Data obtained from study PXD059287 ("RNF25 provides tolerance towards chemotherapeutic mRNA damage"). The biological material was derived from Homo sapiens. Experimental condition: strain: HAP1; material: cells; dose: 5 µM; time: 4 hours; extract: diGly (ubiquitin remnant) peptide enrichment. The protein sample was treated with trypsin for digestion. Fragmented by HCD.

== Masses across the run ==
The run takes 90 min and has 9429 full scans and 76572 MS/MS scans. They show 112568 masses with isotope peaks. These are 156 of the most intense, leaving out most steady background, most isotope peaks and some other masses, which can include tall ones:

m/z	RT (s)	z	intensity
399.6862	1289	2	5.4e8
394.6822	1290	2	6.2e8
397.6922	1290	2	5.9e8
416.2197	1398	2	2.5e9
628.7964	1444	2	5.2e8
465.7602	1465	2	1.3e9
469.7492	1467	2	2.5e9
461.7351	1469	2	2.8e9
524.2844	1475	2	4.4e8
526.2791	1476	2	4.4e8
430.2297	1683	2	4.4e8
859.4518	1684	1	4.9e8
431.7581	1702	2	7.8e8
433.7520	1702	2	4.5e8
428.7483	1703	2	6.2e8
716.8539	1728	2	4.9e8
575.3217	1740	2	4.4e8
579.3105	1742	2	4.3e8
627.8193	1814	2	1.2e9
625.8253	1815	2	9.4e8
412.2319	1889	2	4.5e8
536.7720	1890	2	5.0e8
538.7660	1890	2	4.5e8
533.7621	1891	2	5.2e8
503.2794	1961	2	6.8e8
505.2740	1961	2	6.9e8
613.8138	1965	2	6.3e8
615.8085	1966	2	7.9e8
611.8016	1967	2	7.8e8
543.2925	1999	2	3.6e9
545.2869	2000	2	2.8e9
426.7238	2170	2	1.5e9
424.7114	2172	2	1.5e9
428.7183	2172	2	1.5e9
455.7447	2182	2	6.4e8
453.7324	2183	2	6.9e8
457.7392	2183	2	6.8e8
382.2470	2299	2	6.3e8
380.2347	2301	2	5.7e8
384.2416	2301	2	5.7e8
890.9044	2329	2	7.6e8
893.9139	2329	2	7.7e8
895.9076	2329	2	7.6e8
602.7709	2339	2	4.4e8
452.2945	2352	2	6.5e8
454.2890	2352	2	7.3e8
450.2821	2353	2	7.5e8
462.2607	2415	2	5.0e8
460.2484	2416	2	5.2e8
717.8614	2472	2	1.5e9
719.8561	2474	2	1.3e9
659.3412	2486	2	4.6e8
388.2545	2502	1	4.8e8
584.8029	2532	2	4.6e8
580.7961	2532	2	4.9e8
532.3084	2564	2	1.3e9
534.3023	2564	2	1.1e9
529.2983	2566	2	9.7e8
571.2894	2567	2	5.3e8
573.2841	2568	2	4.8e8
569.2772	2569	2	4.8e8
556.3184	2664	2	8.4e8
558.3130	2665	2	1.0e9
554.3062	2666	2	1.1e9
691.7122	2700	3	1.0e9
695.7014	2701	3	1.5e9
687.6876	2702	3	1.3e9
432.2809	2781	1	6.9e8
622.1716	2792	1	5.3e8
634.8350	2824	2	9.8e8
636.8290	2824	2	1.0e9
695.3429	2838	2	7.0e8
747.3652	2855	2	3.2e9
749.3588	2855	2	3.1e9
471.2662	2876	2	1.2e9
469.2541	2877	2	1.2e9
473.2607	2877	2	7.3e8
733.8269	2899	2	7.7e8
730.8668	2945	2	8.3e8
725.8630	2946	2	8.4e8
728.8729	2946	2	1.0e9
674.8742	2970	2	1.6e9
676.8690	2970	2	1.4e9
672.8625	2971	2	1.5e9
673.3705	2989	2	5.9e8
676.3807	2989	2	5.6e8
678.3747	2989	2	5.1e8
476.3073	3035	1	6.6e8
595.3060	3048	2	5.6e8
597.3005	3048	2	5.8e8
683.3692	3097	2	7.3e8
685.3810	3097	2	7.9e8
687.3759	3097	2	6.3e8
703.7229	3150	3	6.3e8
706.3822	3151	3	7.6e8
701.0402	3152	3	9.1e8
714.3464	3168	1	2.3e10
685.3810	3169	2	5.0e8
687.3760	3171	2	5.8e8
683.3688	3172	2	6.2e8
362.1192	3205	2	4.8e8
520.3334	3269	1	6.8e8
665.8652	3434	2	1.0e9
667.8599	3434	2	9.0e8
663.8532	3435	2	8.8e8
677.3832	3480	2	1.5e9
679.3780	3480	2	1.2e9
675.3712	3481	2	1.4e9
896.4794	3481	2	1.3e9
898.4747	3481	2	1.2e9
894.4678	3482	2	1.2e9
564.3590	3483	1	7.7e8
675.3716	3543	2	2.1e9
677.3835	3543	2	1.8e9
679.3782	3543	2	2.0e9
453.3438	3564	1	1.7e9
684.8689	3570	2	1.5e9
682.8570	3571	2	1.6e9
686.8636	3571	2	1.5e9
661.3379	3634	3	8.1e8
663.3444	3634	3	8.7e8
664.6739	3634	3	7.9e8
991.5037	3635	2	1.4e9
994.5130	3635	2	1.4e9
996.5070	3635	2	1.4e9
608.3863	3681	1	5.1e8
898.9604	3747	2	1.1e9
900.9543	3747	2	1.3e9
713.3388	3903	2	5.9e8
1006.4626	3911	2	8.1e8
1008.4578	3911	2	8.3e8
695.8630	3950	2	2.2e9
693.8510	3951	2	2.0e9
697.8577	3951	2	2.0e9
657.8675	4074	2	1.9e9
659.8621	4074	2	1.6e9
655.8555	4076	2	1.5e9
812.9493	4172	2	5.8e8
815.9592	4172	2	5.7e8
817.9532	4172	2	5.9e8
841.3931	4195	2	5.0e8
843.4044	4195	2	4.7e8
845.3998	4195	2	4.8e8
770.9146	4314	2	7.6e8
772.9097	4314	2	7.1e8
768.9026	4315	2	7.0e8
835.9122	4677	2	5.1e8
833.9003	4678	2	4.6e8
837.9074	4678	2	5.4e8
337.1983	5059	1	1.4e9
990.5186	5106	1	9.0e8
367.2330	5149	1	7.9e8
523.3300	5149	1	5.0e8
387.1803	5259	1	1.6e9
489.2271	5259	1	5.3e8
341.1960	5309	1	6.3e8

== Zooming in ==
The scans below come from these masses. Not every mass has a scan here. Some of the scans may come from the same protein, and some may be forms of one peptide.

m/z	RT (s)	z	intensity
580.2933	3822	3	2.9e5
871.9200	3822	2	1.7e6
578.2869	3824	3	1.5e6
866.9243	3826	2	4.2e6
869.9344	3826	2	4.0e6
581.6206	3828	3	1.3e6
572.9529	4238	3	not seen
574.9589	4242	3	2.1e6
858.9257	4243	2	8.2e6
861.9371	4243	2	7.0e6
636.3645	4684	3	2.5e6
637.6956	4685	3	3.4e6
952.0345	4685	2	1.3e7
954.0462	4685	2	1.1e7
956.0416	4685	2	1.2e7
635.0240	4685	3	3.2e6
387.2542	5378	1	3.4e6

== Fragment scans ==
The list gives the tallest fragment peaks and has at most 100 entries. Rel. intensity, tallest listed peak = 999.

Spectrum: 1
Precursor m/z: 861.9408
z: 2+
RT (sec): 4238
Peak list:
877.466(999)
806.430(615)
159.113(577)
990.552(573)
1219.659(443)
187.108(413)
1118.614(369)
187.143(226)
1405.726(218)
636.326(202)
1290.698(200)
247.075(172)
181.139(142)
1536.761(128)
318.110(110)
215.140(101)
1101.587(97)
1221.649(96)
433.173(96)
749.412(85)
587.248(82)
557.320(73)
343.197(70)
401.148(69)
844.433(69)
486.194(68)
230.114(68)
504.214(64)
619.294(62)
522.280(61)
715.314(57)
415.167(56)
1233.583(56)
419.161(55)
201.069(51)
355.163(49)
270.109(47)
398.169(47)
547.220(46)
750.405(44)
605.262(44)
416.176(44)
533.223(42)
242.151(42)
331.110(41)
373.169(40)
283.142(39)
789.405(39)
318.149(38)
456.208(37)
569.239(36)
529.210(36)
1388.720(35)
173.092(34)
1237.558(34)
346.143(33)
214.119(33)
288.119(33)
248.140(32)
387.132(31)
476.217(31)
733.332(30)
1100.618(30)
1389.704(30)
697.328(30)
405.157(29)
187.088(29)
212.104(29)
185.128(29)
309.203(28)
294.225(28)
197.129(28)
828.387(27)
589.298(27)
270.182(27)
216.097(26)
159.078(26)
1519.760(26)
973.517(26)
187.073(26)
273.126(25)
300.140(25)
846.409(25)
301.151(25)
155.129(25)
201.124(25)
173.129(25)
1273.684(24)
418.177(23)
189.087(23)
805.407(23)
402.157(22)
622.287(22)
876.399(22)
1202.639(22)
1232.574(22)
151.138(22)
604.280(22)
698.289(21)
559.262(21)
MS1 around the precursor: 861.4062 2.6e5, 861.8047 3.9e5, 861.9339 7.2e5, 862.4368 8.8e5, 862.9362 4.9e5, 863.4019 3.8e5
Leading candidate: SVMDATQIAGLNC[+125.0477]LR[+6.0201]
Reliability: very likely
From: Heat shock 70 kDa protein 4 (HSPA4, P34932)
Labelled peaks:
- 181.139: y1 +R[+6.0201]
- 294.225: y2 +L
- 522.280: y3 +C[+125.0477]
- 636.326: y4 +N
- 749.412: y5 +L
- 806.430: y6 +G
- 877.466: y7 +A
- 990.552: y8 +I
- 1118.614: y9 +Q
- 1219.659: y10 +T
- 1290.698: y11 +A
- 1405.726: y12 +D
- 1536.761: y13 +M
- 187.108: b2 +SV
- 318.149: b3 +M
- 433.173: b4 +D
- 504.214: b5 +A
- 605.262: b6 +T
- 846.409: b8 +QI
- 619.294: y4-NH3
- 789.405: y6-NH3
- 973.517: y8-NH3
- 1101.587: y9-NH3
- 1202.639: y10-NH3
- 1273.684: y11-NH3
- 300.140: b3-H2O
- 415.167: b4-H2O
- 587.248: b6-H2O
- 715.314: b7-H2O
- 828.387: b8-H2O
- 159.113: a2
- 476.217: a5
- 159.078: int(DA-CO)
- 173.092: int(AT)
- 185.128: int(IA)
- 187.073: int(DA)
- 212.104: int(TQ-H2O)
- 230.114: int(TQ)
- 242.151: int(QI)
- 247.075: int(MD)
- 270.109: int(DAT-H2O)
- 283.142: int(ATQ-H2O)
- 288.119: int(DAT)
- 301.151: int(ATQ)
- 343.197: int(TQI)
- 346.143: int(VMD)
- 416.176: int(DATQ)
- 419.161: int(MDAT)

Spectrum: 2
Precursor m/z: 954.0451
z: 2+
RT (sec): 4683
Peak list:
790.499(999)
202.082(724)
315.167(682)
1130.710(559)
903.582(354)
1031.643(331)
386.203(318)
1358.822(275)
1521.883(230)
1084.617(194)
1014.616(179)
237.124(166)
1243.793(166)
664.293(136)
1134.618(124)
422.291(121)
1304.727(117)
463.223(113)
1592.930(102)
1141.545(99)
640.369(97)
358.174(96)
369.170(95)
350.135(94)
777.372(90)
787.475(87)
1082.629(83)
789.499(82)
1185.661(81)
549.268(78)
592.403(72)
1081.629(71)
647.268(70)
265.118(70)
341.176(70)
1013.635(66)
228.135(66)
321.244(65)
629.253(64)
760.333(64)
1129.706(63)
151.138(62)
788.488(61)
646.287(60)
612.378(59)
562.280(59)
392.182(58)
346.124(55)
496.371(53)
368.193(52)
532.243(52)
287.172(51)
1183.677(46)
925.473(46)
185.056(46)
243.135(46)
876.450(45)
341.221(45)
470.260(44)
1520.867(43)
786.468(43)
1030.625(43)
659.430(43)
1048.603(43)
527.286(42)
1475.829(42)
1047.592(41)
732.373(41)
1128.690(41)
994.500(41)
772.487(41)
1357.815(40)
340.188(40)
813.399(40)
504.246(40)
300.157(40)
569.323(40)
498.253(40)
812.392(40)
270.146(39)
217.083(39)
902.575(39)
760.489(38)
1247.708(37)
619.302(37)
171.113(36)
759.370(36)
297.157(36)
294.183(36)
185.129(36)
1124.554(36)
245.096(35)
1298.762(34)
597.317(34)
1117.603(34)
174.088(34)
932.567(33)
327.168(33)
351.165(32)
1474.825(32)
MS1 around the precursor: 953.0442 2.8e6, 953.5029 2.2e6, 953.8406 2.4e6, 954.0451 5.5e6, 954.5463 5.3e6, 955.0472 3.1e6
Leading candidate: SNLAYDIVQLPTGLTGIK[Label:2H(4)]
Reliability: near certain
From: Heat shock 70 kDa protein 4 (HSPA4, P34932)
Labelled peaks:
- 151.138: y1 +K[Label:2H(4)]
- 321.244: y3 +GI
- 422.291: y4 +T
- 592.403: y6 +GL
- 790.499: y8 +PT
- 903.582: y9 +L
- 1031.643: y10 +Q
- 1130.710: y11 +V
- 1243.793: y12 +I
- 1358.822: y13 +D
- 1521.883: y14 +Y
- 1592.930: y15 +A
- 202.082: b2 +SN
- 315.167: b3 +L
- 386.203: b4 +A
- 549.268: b5 +Y
- 664.293: b6 +D
- 777.372: b7 +I
- 876.450: b8 +V
- 772.487: y8-H2O
- 1013.635: y10-H2O
- 1014.616: y10-NH3
- 185.056: b2-NH3
- 297.157: b3-H2O
- 368.193: b4-H2O
- 532.243: b5-NH3
- 646.287: b6-H2O
- 647.268: b6-NH3
- 759.370: b7-H2O
- 174.088: a2
- 287.172: a3
- 171.113: int(GL)
- 185.129: int(LA)
- 228.135: int(NL)
- 341.221: int(IVQ)
- 350.135: int(AYD)
- 392.182: int(YDI)
- 470.260: int(PTGLT)
- 527.286: int(PTGLTG)

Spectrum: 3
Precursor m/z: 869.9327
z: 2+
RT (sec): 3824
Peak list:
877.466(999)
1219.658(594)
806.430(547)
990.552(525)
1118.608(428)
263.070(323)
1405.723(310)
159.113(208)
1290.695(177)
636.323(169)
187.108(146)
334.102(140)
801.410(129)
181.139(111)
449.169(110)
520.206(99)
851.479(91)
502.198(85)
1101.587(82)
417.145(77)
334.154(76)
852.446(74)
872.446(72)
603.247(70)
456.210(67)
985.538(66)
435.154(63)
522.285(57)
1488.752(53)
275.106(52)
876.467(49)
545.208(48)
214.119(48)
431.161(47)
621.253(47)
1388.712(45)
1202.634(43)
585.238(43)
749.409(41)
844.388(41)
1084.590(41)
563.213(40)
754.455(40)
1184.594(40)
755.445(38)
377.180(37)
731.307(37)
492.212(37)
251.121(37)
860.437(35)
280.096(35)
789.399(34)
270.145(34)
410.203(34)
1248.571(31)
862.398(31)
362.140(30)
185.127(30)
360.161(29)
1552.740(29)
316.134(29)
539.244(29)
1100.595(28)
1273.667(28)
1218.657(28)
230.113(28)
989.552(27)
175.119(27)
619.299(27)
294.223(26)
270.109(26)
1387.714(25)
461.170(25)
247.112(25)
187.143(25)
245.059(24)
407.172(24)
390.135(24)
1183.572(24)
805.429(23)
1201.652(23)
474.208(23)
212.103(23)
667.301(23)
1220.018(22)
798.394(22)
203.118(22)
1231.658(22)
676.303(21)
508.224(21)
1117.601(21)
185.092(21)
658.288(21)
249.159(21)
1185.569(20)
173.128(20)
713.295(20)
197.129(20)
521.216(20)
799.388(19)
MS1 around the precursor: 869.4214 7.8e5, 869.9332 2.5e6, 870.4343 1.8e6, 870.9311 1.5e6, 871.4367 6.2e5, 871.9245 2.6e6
Relative to scan 1, this peptide measures about 15.98 Da heavier. The peaks in common include scan 1's y5, y6, y7, y8, y9, y10, y11 and y12. Shifted by that mass: scan 1's b5 to 520.206, b6 to 621.253, b8 to 862.398.
Leading candidate: SVM[+15.9949]DATQIAGLNC[+125.0477]LR[+6.0201]
Reliability: very likely
From: Heat shock 70 kDa protein 4 (HSPA4, P34932)
Labelled peaks:
- 181.139: y1 +R[+6.0201]
- 294.223: y2 +L
- 522.285: y3 +C[+125.0477]
- 636.323: y4 +N
- 749.409: y5 +L
- 806.430: y6 +G
- 877.466: y7 +A
- 990.552: y8 +I
- 1118.608: y9 +Q
- 1219.658: y10 +T
- 1290.695: y11 +A
- 1405.723: y12 +D
- 187.108: b2 +SV
- 449.169: b4 +M[+15.9949]D
- 520.206: b5 +A
- 621.253: b6 +T
- 862.398: b8 +QI
- 619.299: y4-NH3
- 789.399: y6-NH3
- 860.437: y7-NH3
- 1101.587: y9-NH3
- 1201.652: y10-H2O
- 1202.634: y10-NH3
- 1273.667: y11-NH3
- 1387.714: y12-H2O
- 1488.752: y13-CH4SO
- 270.145: b3-CH4SO
- 316.134: b3-H2O
- 431.161: b4-H2O
- 456.210: b5-CH4SO
- 502.198: b5-H2O
- 603.247: b6-H2O
- 731.307: b7-H2O
- 798.394: b8-CH4SO
- 844.388: b8-H2O
- 159.113: a2
- 492.212: a5
- 185.127: int(IA)
- 212.103: int(TQ-H2O)
- 230.113: int(TQ)
- 247.112: int(VM[+15.9949])
- 263.070: int(M[+15.9949]D)
- 362.140: int(VM[+15.9949]D)
- 435.154: int(M[+15.9949]DAT)

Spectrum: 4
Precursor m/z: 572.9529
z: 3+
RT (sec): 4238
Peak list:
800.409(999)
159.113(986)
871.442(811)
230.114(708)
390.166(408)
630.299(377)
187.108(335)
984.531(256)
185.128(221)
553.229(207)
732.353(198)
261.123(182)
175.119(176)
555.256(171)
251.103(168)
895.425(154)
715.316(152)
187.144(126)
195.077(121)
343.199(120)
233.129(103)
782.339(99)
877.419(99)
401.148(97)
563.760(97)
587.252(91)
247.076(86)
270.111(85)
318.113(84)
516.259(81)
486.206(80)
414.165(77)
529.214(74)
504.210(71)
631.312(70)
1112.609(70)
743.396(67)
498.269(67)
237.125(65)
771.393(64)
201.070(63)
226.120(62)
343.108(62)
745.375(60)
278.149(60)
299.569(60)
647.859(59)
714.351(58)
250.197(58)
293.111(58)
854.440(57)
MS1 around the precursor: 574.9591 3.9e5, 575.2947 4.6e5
Compared with scan 1, this peptide measures about 6.03 Da lighter. Shared peaks include scan 1's b2 and b5. Moved by the same mass: that scan's y3 to 516.259, y4 to 630.299, y5 to 743.396, y6 to 800.409, y7 to 871.442.
Leading candidate: SVMDATQIAGLNC[+125.0477]LR
Reliability: very likely
From: Heat shock 70 kDa protein 4 (HSPA4, P34932)
Labelled peaks:
- 175.119: y1 +R
- 516.259: y3 +C[+125.0477]L
- 630.299: y4 +N
- 743.396: y5 +L
- 800.409: y6 +G
- 871.442: y7 +A
- 984.531: y8 +I
- 1112.609: y9 +Q
- 187.108: b2 +SV
- 504.210: b5 +MDA
- 486.206: b5-H2O
- 587.252: b6-H2O
- 715.316: b7-H2O
- 159.113: a2
- 185.128: int(IA)
- 230.114: int(TQ)
- 247.076: int(MD)
- 318.113: int(MDA)
- 343.108: int(NC[+125.0477])
- 343.199: int(TQI)

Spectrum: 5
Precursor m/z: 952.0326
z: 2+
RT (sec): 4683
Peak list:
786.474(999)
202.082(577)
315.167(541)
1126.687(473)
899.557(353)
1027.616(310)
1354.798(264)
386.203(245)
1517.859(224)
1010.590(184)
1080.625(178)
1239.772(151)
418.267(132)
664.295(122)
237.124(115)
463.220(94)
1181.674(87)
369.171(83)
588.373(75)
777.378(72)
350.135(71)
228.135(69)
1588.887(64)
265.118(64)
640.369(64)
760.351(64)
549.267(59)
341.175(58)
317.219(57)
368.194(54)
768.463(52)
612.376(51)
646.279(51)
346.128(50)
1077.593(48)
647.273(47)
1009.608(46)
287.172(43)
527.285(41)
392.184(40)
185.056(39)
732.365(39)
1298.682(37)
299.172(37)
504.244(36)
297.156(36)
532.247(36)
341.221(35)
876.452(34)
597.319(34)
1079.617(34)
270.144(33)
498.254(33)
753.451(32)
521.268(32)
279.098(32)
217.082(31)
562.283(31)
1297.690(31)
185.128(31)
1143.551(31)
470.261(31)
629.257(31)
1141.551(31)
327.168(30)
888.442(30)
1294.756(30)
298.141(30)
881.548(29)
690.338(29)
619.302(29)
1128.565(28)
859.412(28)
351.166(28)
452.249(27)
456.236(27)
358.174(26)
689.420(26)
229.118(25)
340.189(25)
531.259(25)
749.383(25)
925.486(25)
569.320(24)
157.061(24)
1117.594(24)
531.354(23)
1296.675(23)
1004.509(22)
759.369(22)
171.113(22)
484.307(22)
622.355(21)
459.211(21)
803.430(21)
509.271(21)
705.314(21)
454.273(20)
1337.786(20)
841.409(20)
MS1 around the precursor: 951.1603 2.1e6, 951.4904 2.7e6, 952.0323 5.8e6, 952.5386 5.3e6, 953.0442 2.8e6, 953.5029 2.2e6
Relative to scan 2, the neutral mass is about 4.03 Da lighter. Recurring here: scan 2's b2, b3, b4, b5, b6, b7 and b8. Moved by the same mass: scan 2's y3 to 317.219, y4 to 418.267, y6 to 588.373, y8 to 786.474, y9 to 899.557.
Leading candidate: SNLAYDIVQLPTGLTGIK
Reliability: near certain
From: Heat shock 70 kDa protein 4 (HSPA4, P34932)
Labelled peaks:
- 317.219: y3 +GIK
- 418.267: y4 +T
- 531.354: y5 +L
- 588.373: y6 +G
- 689.420: y7 +T
- 786.474: y8 +P
- 899.557: y9 +L
- 1027.616: y10 +Q
- 1126.687: y11 +V
- 1239.772: y12 +I
- 1354.798: y13 +D
- 1517.859: y14 +Y
- 1588.887: y15 +A
- 202.082: b2 +SN
- 315.167: b3 +L
- 386.203: b4 +A
- 549.267: b5 +Y
- 664.295: b6 +D
- 777.378: b7 +I
- 876.452: b8 +V
- 1004.509: b9 +Q
- 1117.594: b10 +L
- 768.463: y8-H2O
- 881.548: y9-H2O
- 1009.608: y10-H2O
- 1010.590: y10-NH3
- 185.056: b2-NH3
- 297.156: b3-H2O
- 298.141: b3-NH3
- 368.194: b4-H2O
- 531.259: b5-H2O
- 646.279: b6-H2O
- 647.273: b6-NH3
- 759.369: b7-H2O
- 760.351: b7-NH3
- 1297.690: b12-H2O
- 287.172: a3
- 749.383: a7
- 171.113: int(GL)
- 185.128: int(LA)
- 228.135: int(NL)
- 229.118: int(DI)
- 279.098: int(YD)
- 299.172: int(NLA)
- 341.221: int(IVQ)
- 350.135: int(AYD)
- 392.184: int(YDI)
- 463.220: int(LAYD)
- 470.261: int(PTGLT)
- 527.285: int(PTGLTG)
- 1298.682: b12-H2O M+1

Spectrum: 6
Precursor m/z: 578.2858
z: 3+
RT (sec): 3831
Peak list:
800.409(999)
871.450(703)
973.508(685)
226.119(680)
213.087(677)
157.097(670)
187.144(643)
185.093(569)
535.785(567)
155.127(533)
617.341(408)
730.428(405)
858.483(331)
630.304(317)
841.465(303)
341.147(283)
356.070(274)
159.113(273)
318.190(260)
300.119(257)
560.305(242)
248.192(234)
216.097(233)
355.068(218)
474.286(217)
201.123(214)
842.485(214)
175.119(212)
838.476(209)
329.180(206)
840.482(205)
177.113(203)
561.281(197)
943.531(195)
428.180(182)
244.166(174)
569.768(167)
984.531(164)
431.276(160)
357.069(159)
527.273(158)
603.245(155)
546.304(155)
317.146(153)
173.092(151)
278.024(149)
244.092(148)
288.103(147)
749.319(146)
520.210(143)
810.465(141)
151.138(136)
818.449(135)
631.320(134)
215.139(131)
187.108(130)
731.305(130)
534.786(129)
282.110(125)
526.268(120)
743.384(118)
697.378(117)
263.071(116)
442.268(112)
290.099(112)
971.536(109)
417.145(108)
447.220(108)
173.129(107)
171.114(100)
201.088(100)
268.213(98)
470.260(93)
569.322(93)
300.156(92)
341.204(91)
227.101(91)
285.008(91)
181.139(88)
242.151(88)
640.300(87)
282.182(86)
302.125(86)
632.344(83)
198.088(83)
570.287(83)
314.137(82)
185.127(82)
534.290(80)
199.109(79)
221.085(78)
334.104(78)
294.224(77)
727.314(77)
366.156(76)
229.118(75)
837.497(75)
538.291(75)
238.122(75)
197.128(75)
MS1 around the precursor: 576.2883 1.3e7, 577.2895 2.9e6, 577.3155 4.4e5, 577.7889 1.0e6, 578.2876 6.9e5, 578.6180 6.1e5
Against scan 3, this peptide measures about 6.02 Da lighter. The peaks in common include scan 3's b2 and b5. Shifted by that mass: that scan's y1 to 175.119, y4 to 630.304, y5 to 743.384, y6 to 800.409, y7 to 871.450.
Leading candidate: SVM[+15.9949]DATQIAGLNC[+125.0477]LR
Reliability: very likely
From: Heat shock 70 kDa protein 4 (HSPA4, P34932)
Labelled peaks:
- 175.119: y1 +R
- 630.304: y4 +NC[+125.0477]L
- 743.384: y5 +L
- 800.409: y6 +G
- 871.450: y7 +A
- 984.531: y8 +I
- 187.108: b2 +SV
- 520.210: b5 +M[+15.9949]DA
- 749.319: b7 +TQ
- 603.245: b6-H2O
- 731.305: b7-H2O
- 159.113: a2

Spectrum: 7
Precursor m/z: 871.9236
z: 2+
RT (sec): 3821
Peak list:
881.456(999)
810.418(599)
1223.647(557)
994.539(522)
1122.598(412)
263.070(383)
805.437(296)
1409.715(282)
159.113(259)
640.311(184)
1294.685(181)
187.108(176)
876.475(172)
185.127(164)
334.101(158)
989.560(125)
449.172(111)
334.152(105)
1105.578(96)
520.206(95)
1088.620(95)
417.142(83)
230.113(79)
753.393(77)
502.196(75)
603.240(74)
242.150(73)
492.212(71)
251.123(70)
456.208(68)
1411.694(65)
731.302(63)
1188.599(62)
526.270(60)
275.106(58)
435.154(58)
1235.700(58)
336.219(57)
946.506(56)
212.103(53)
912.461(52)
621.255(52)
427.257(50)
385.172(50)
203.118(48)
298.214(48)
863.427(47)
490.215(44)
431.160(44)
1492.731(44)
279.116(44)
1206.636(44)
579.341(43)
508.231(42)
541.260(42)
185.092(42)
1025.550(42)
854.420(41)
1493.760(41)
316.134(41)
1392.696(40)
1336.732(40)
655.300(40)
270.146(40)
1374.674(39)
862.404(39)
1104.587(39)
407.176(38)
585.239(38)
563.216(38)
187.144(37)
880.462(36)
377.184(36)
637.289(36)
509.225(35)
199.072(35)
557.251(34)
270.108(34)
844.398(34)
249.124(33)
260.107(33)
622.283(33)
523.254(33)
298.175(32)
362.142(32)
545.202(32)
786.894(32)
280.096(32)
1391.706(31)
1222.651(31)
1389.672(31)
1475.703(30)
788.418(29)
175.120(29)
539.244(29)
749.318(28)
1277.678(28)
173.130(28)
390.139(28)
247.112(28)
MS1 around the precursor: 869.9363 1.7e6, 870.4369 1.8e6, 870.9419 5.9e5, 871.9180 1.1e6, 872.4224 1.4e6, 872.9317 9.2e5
Relative to scan 6, the neutral mass is about 10.00 Da heavier. Shared peaks include scan 6's b2, b5 and b7. Shifted by that mass: scan 6's y4 to 640.311, y5 to 753.393, y6 to 810.418, y7 to 881.456, y8 to 994.539.
Leading candidate: SVM[+15.9949]DATQIAGLNC[+125.0477]LR[+10.0083]
Reliability: very likely
From: Heat shock 70 kDa protein 4 (HSPA4, P34932)
Labelled peaks:
- 185.127: y1 +R[+10.0083]
- 298.214: y2 +L
- 526.270: y3 +C[+125.0477]
- 640.311: y4 +N
- 753.393: y5 +L
- 810.418: y6 +G
- 881.456: y7 +A
- 994.539: y8 +I
- 1122.598: y9 +Q
- 1223.647: y10 +T
- 1294.685: y11 +A
- 1409.715: y12 +D
- 187.108: b2 +SV
- 449.172: b4 +M[+15.9949]D
- 520.206: b5 +A
- 621.255: b6 +T
- 749.318: b7 +Q
- 862.404: b8 +I
- 1105.578: y9-NH3
- 1391.706: y12-H2O
- 1392.696: y12-NH3
- 270.146: b3-CH4SO
- 316.134: b3-H2O
- 385.172: b4-CH4SO
- 431.160: b4-H2O
- 456.208: b5-CH4SO
- 502.196: b5-H2O
- 603.240: b6-H2O
- 731.302: b7-H2O
- 159.113: a2
- 492.212: a5
- 212.103: int(TQ-H2O)
- 230.113: int(TQ)
- 242.150: int(QI)
- 247.112: int(VM[+15.9949])
- 263.070: int(M[+15.9949]D)
- 435.154: int(M[+15.9949]DAT)

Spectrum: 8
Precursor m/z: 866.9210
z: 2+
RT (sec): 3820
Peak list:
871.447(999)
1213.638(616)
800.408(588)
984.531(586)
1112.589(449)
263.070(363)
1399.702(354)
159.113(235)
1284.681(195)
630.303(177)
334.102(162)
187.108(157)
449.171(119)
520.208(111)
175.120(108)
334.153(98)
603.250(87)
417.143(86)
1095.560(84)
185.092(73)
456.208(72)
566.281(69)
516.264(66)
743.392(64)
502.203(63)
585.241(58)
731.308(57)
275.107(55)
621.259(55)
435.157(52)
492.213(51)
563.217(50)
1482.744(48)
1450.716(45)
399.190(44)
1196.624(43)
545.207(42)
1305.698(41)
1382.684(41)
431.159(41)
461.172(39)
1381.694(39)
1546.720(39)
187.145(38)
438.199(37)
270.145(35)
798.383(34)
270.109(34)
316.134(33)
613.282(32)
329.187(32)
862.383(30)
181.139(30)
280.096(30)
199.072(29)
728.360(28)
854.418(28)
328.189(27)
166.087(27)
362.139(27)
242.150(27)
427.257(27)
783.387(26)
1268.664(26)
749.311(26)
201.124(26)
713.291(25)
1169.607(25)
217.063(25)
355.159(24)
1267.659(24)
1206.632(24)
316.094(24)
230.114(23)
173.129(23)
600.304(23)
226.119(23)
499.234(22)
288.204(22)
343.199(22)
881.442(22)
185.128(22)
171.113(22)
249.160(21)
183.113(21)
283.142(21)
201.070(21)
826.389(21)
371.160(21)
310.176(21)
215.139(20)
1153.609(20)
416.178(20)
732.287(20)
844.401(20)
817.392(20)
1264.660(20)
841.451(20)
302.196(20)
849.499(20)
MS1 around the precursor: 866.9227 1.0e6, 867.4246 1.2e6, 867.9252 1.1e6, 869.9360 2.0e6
Same neutral mass as scan 6, in a different charge state and at about the same time. The peaks in common include that scan's b5, b7, y1, y4, y5, y6, y7 and y8.
Leading candidate: SVM[+15.9949]DATQIAGLNC[+125.0477]LR
Reliability: very likely
From: Heat shock 70 kDa protein 4 (HSPA4, P34932)
Labelled peaks:
- 175.120: y1 +R
- 288.204: y2 +L
- 516.264: y3 +C[+125.0477]
- 630.303: y4 +N
- 743.392: y5 +L
- 800.408: y6 +G
- 871.447: y7 +A
- 984.531: y8 +I
- 1112.589: y9 +Q
- 1213.638: y10 +T
- 1284.681: y11 +A
- 1399.702: y12 +D
- 187.108: b2 +SV
- 449.171: b4 +M[+15.9949]D
- 520.208: b5 +A
- 621.259: b6 +T
- 749.311: b7 +Q
- 499.234: y3-NH3
- 613.282: y4-NH3
- 783.387: y6-NH3
- 854.418: y7-NH3
- 1095.560: y9-NH3
- 1196.624: y10-NH3
- 1267.659: y11-NH3
- 1381.694: y12-H2O
- 1382.684: y12-NH3
- 1482.744: y13-CH4SO
- 270.145: b3-CH4SO
- 316.134: b3-H2O
- 431.159: b4-H2O
- 456.208: b5-CH4SO
- 502.203: b5-H2O
- 603.250: b6-H2O
- 731.308: b7-H2O
- 732.287: b7-NH3
- 159.113: a2
- 492.213: a5
- 171.113: int(GL)
- 185.128: int(IA)
- 230.114: int(TQ)
- 242.150: int(QI)
- 263.070: int(M[+15.9949]D)
- 343.199: int(TQI)
- 362.139: int(VM[+15.9949]D)
- 416.178: int(DATQ)
- 435.157: int(M[+15.9949]DAT)
- 1268.664: y11-NH3 M+1

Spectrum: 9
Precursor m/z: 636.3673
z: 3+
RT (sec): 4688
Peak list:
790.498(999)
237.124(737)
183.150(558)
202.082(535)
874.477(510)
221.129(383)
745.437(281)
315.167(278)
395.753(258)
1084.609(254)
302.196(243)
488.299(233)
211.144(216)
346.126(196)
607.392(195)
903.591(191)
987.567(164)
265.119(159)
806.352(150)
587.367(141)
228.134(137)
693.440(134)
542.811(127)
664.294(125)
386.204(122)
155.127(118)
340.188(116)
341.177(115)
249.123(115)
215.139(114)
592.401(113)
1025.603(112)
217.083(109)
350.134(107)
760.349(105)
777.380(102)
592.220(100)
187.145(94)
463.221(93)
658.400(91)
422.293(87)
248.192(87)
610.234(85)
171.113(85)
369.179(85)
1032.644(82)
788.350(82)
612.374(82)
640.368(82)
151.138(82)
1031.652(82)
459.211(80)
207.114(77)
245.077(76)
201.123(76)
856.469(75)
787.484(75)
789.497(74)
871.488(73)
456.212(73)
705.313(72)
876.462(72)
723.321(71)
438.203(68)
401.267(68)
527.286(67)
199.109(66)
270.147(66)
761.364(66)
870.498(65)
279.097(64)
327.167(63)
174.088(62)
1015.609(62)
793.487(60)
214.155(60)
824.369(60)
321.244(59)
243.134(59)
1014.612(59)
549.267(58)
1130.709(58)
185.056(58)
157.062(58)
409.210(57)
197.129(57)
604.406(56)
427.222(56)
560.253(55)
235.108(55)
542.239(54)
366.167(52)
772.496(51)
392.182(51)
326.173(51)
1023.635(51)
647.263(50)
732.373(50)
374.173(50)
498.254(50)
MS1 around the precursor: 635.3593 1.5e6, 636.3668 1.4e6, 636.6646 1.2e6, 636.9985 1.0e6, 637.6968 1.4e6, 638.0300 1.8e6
The same neutral mass as scan 2, at another charge and at about the same time. Recurring here: scan 2's y1, y3, y4, y6, y8, y9, y10 and y11.
Leading candidate: SNLAYDIVQLPTGLTGIK[Label:2H(4)]
Reliability: near certain
From: Heat shock 70 kDa protein 4 (HSPA4, P34932)
Labelled peaks:
- 151.138: y1 +K[Label:2H(4)]
- 321.244: y3 +GI
- 422.293: y4 +T
- 592.401: y6 +GL
- 693.440: y7 +T
- 790.498: y8 +P
- 395.753: y8^2
- 903.591: y9 +L
- 1031.652: y10 +Q
- 1130.709: y11 +V
- 202.082: b2 +SN
- 315.167: b3 +L
- 386.204: b4 +A
- 549.267: b5 +Y
- 664.294: b6 +D
- 777.380: b7 +I
- 772.496: y8-H2O
- 1014.612: y10-NH3
- 185.056: b2-NH3
- 369.179: b4-NH3
- 647.263: b6-NH3
- 760.349: b7-NH3
- 174.088: a2
- 350.134: int(AYD)
- 392.182: int(YDI)
- 463.221: int(LAYD)
- 527.286: int(PTGLTG)
- 1015.609: y10-NH3 M+1

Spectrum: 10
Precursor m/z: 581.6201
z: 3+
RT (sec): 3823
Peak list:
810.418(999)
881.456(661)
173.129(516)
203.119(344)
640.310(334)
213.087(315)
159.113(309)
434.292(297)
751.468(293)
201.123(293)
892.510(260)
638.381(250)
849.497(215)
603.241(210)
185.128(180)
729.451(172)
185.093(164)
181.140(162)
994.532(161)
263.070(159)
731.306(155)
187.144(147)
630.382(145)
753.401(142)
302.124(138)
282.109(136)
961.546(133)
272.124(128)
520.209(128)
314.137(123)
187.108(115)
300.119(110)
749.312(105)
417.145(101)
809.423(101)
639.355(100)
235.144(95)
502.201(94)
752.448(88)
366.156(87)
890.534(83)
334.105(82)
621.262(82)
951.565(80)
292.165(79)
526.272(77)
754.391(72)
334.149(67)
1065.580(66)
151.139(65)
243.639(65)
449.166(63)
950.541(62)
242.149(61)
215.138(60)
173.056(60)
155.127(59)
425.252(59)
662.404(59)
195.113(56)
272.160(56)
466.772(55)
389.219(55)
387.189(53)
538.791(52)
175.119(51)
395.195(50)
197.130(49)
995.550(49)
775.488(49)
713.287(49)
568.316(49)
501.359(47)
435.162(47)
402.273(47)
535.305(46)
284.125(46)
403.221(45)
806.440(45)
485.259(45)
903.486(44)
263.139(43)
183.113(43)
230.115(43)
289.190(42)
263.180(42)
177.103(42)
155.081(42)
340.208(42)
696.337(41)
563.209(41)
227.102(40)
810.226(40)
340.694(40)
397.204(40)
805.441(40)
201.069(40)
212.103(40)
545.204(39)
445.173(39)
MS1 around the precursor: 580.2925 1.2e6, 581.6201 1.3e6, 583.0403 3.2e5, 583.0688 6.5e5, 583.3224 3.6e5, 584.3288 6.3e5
Same neutral mass as scan 7, at another charge and at about the same time. Recurring here: scan 7's b7, y1, y3, y4, y5, y6, y7 and y8.
Leading candidate: SVM[+15.9949]DATQIAGLNC[+125.0477]LR[+10.0083]
Reliability: very likely
From: Heat shock 70 kDa protein 4 (HSPA4, P34932)
Labelled peaks:
- 185.128: y1 +R[+10.0083]
- 526.272: y3 +C[+125.0477]L
- 640.310: y4 +N
- 753.401: y5 +L
- 810.418: y6 +G
- 881.456: y7 +A
- 994.532: y8 +I
- 187.108: b2 +SV
- 334.149: b3 +M[+15.9949]
- 449.166: b4 +D
- 520.209: b5 +A
- 621.262: b6 +T
- 749.312: b7 +Q
- 397.204: y6-NH3^2
- 502.201: b5-H2O
- 603.241: b6-H2O
- 731.306: b7-H2O
- 159.113: a2
- 242.149: int(IAG)
- 334.105: int(M[+15.9949]DA)

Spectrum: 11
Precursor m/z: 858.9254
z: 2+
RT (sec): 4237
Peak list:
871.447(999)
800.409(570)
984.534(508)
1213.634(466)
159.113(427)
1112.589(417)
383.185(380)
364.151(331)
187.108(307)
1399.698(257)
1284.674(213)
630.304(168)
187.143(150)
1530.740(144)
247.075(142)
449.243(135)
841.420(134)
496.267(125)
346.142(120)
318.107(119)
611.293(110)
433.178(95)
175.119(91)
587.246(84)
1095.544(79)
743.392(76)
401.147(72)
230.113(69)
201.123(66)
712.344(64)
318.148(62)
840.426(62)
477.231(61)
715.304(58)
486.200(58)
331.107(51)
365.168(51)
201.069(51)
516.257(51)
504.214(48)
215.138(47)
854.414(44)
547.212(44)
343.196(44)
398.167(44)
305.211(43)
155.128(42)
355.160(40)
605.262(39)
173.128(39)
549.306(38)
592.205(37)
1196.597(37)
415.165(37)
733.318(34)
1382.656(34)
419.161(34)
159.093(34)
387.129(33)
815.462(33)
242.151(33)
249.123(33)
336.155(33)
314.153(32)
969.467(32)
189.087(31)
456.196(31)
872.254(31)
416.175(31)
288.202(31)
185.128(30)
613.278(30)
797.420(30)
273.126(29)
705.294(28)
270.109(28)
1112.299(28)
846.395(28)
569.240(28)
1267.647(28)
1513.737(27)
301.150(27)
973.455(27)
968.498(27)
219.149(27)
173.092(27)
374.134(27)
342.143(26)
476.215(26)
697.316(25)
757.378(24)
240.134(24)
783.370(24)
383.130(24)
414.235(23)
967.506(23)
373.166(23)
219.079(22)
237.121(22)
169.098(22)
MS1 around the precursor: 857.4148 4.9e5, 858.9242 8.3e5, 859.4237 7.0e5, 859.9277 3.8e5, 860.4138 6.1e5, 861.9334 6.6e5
Same neutral mass as scan 4, in a different charge state and at about the same time. Recurring here: scan 4's y1, y3, y4, y5, y6, y7, y8 and y9.
Leading candidate: SVMDATQIAGLNC[+125.0477]LR
Reliability: very likely
From: Heat shock 70 kDa protein 4 (HSPA4, P34932)
Labelled peaks:
- 175.119: y1 +R
- 288.202: y2 +L
- 516.257: y3 +C[+125.0477]
- 630.304: y4 +N
- 743.392: y5 +L
- 800.409: y6 +G
- 871.447: y7 +A
- 984.534: y8 +I
- 1112.589: y9 +Q
- 1213.634: y10 +T
- 1284.674: y11 +A
- 1399.698: y12 +D
- 1530.740: y13 +M
- 187.108: b2 +SV
- 318.148: b3 +M
- 433.178: b4 +D
- 504.214: b5 +A
- 605.262: b6 +T
- 733.318: b7 +Q
- 846.395: b8 +I
- 613.278: y4-NH3
- 854.414: y7-NH3
- 967.506: y8-NH3
- 1196.597: y10-NH3
- 1267.647: y11-NH3
- 1382.656: y12-NH3
- 169.098: b2-H2O
- 415.165: b4-H2O
- 486.200: b5-H2O
- 587.246: b6-H2O
- 715.304: b7-H2O
- 159.113: a2
- 476.215: a5
- 173.092: int(AT)
- 185.128: int(IA)
- 219.079: int(MD-CO)
- 230.113: int(TQ)
- 242.151: int(QI)
- 247.075: int(MD)
- 301.150: int(ATQ)
- 343.196: int(TQI)
- 346.142: int(VMD)
- 414.235: int(ATQI)
- 416.175: int(DATQ)
- 419.161: int(MDAT)

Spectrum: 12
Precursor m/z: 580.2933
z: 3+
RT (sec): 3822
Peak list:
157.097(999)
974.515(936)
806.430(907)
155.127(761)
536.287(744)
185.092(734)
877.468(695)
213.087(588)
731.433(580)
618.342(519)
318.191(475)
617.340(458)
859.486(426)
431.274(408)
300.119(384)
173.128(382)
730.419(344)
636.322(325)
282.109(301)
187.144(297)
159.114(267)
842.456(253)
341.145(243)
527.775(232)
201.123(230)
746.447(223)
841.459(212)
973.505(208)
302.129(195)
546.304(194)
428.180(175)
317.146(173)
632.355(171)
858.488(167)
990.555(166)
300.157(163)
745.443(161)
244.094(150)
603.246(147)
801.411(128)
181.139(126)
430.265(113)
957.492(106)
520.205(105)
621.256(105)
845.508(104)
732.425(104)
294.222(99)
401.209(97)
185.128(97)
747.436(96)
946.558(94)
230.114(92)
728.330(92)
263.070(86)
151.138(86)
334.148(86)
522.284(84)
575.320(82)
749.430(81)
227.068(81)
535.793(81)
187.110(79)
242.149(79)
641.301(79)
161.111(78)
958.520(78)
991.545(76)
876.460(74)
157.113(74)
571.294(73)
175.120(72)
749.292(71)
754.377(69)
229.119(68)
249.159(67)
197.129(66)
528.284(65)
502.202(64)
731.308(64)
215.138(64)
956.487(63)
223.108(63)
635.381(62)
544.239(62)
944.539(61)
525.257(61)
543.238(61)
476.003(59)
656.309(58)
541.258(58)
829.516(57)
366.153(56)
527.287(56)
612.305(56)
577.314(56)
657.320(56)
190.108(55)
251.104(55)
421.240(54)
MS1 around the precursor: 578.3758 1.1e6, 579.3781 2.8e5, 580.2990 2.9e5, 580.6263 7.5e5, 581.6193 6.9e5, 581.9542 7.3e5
The same neutral mass as scan 3, in a different charge state and at about the same time. The peaks in common include scan 3's b6, y1, y2, y3, y4, y6, y7 and y8.
Leading candidate: SVM[+15.9949]DATQIAGLNC[+125.0477]LR[+6.0201]
Reliability: very likely
From: Heat shock 70 kDa protein 4 (HSPA4, P34932)
Labelled peaks:
- 181.139: y1 +R[+6.0201]
- 294.222: y2 +L
- 522.284: y3 +C[+125.0477]
- 636.322: y4 +N
- 806.430: y6 +GL
- 877.468: y7 +A
- 990.555: y8 +I
- 187.110: b2 +SV
- 334.148: b3 +M[+15.9949]
- 520.205: b5 +DA
- 621.256: b6 +T
- 973.505: y8-NH3
- 502.202: b5-H2O
- 603.246: b6-H2O
- 731.308: b7-H2O
- 159.114: a2

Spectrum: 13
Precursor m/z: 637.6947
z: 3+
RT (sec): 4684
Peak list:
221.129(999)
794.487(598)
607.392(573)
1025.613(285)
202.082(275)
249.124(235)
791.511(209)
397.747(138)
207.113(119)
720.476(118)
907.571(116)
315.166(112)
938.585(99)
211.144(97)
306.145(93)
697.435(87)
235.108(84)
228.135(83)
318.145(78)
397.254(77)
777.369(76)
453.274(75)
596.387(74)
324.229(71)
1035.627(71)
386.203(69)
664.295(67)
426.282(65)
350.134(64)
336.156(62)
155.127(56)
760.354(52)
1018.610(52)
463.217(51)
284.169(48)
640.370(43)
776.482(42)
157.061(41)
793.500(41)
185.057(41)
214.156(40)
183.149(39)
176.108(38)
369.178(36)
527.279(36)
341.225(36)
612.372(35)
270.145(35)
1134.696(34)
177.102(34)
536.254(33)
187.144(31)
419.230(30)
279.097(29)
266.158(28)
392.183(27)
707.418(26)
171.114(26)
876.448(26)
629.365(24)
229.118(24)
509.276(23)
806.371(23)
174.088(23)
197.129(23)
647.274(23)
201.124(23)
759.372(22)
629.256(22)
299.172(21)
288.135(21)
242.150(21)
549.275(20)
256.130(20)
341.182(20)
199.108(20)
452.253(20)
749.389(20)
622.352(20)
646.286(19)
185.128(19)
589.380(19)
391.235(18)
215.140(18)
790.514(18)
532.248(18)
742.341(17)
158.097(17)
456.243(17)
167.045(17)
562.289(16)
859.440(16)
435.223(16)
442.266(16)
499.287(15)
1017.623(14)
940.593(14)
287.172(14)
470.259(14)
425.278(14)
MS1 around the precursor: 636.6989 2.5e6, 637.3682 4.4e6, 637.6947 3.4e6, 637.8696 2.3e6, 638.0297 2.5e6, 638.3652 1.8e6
Relative to scan 5, this peptide measures about 8.01 Da heavier. The peaks in common include scan 5's b2, b3, b4, b6 and b8. Shifted by that mass: scan 5's y4 to 426.282, y6 to 596.387, y7 to 697.435, y8 to 794.487, y9 to 907.571.
Leading candidate: SNLAYDIVQLPTGLTGIK[Label:13C(6)15N(2)]
Reliability: near certain
From: Heat shock 70 kDa protein 4 (HSPA4, P34932)
Labelled peaks:
- 155.127: y1 +K[Label:13C(6)15N(2)]
- 426.282: y4 +TGI
- 596.387: y6 +GL
- 697.435: y7 +T
- 794.487: y8 +P
- 397.747: y8^2
- 907.571: y9 +L
- 1035.627: y10 +Q
- 1134.696: y11 +V
- 202.082: b2 +SN
- 315.166: b3 +L
- 386.203: b4 +A
- 664.295: b6 +YD
- 876.448: b8 +IV
- 776.482: y8-H2O
- 1017.623: y10-H2O
- 1018.610: y10-NH3
- 185.057: b2-NH3
- 369.178: b4-NH3
- 646.286: b6-H2O
- 647.274: b6-NH3
- 759.372: b7-H2O
- 760.354: b7-NH3
- 174.088: a2
- 287.172: a3
- 256.130: int(PTG)
- 299.172: int(NLA)
- 350.134: int(AYD)
- 392.183: int(YDI)
- 456.243: int(DIVQ)
- 463.217: int(LAYD)
- 470.259: int(PTGLT)

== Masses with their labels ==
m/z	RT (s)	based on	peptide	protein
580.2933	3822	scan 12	SVM[+15.9949]DATQIAGLNC[+125.0477]LR[+6.0201]	HSPA4
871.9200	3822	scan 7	SVM[+15.9949]DATQIAGLNC[+125.0477]LR[+10.0083]	HSPA4
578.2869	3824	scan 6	SVM[+15.9949]DATQIAGLNC[+125.0477]LR	HSPA4
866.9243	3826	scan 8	SVM[+15.9949]DATQIAGLNC[+125.0477]LR	HSPA4
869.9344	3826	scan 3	SVM[+15.9949]DATQIAGLNC[+125.0477]LR[+6.0201]	HSPA4
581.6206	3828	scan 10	SVM[+15.9949]DATQIAGLNC[+125.0477]LR[+10.0083]	HSPA4
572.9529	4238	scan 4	SVMDATQIAGLNC[+125.0477]LR	HSPA4
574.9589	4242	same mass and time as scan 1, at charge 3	SVMDATQIAGLNC[+125.0477]LR[+6.0201]	HSPA4
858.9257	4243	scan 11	SVMDATQIAGLNC[+125.0477]LR	HSPA4
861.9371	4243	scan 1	SVMDATQIAGLNC[+125.0477]LR[+6.0201]	HSPA4
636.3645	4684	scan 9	SNLAYDIVQLPTGLTGIK[Label:2H(4)]	HSPA4
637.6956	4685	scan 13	SNLAYDIVQLPTGLTGIK[Label:13C(6)15N(2)]	HSPA4
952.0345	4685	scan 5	SNLAYDIVQLPTGLTGIK	HSPA4
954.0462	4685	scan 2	SNLAYDIVQLPTGLTGIK[Label:2H(4)]	HSPA4
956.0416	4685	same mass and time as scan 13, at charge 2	SNLAYDIVQLPTGLTGIK[Label:13C(6)15N(2)]	HSPA4
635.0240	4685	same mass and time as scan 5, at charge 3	SNLAYDIVQLPTGLTGIK	HSPA4
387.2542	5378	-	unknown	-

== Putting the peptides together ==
- Scans 1, 2, 3, 4, 5, 6, 7, 8, 9, 10, 11, 12 and 13: 2 peptides of Heat shock 70 kDa protein 4 (HSPA4, P34932). These scans cover residues 85-102 and 155-169 of its 840 residues.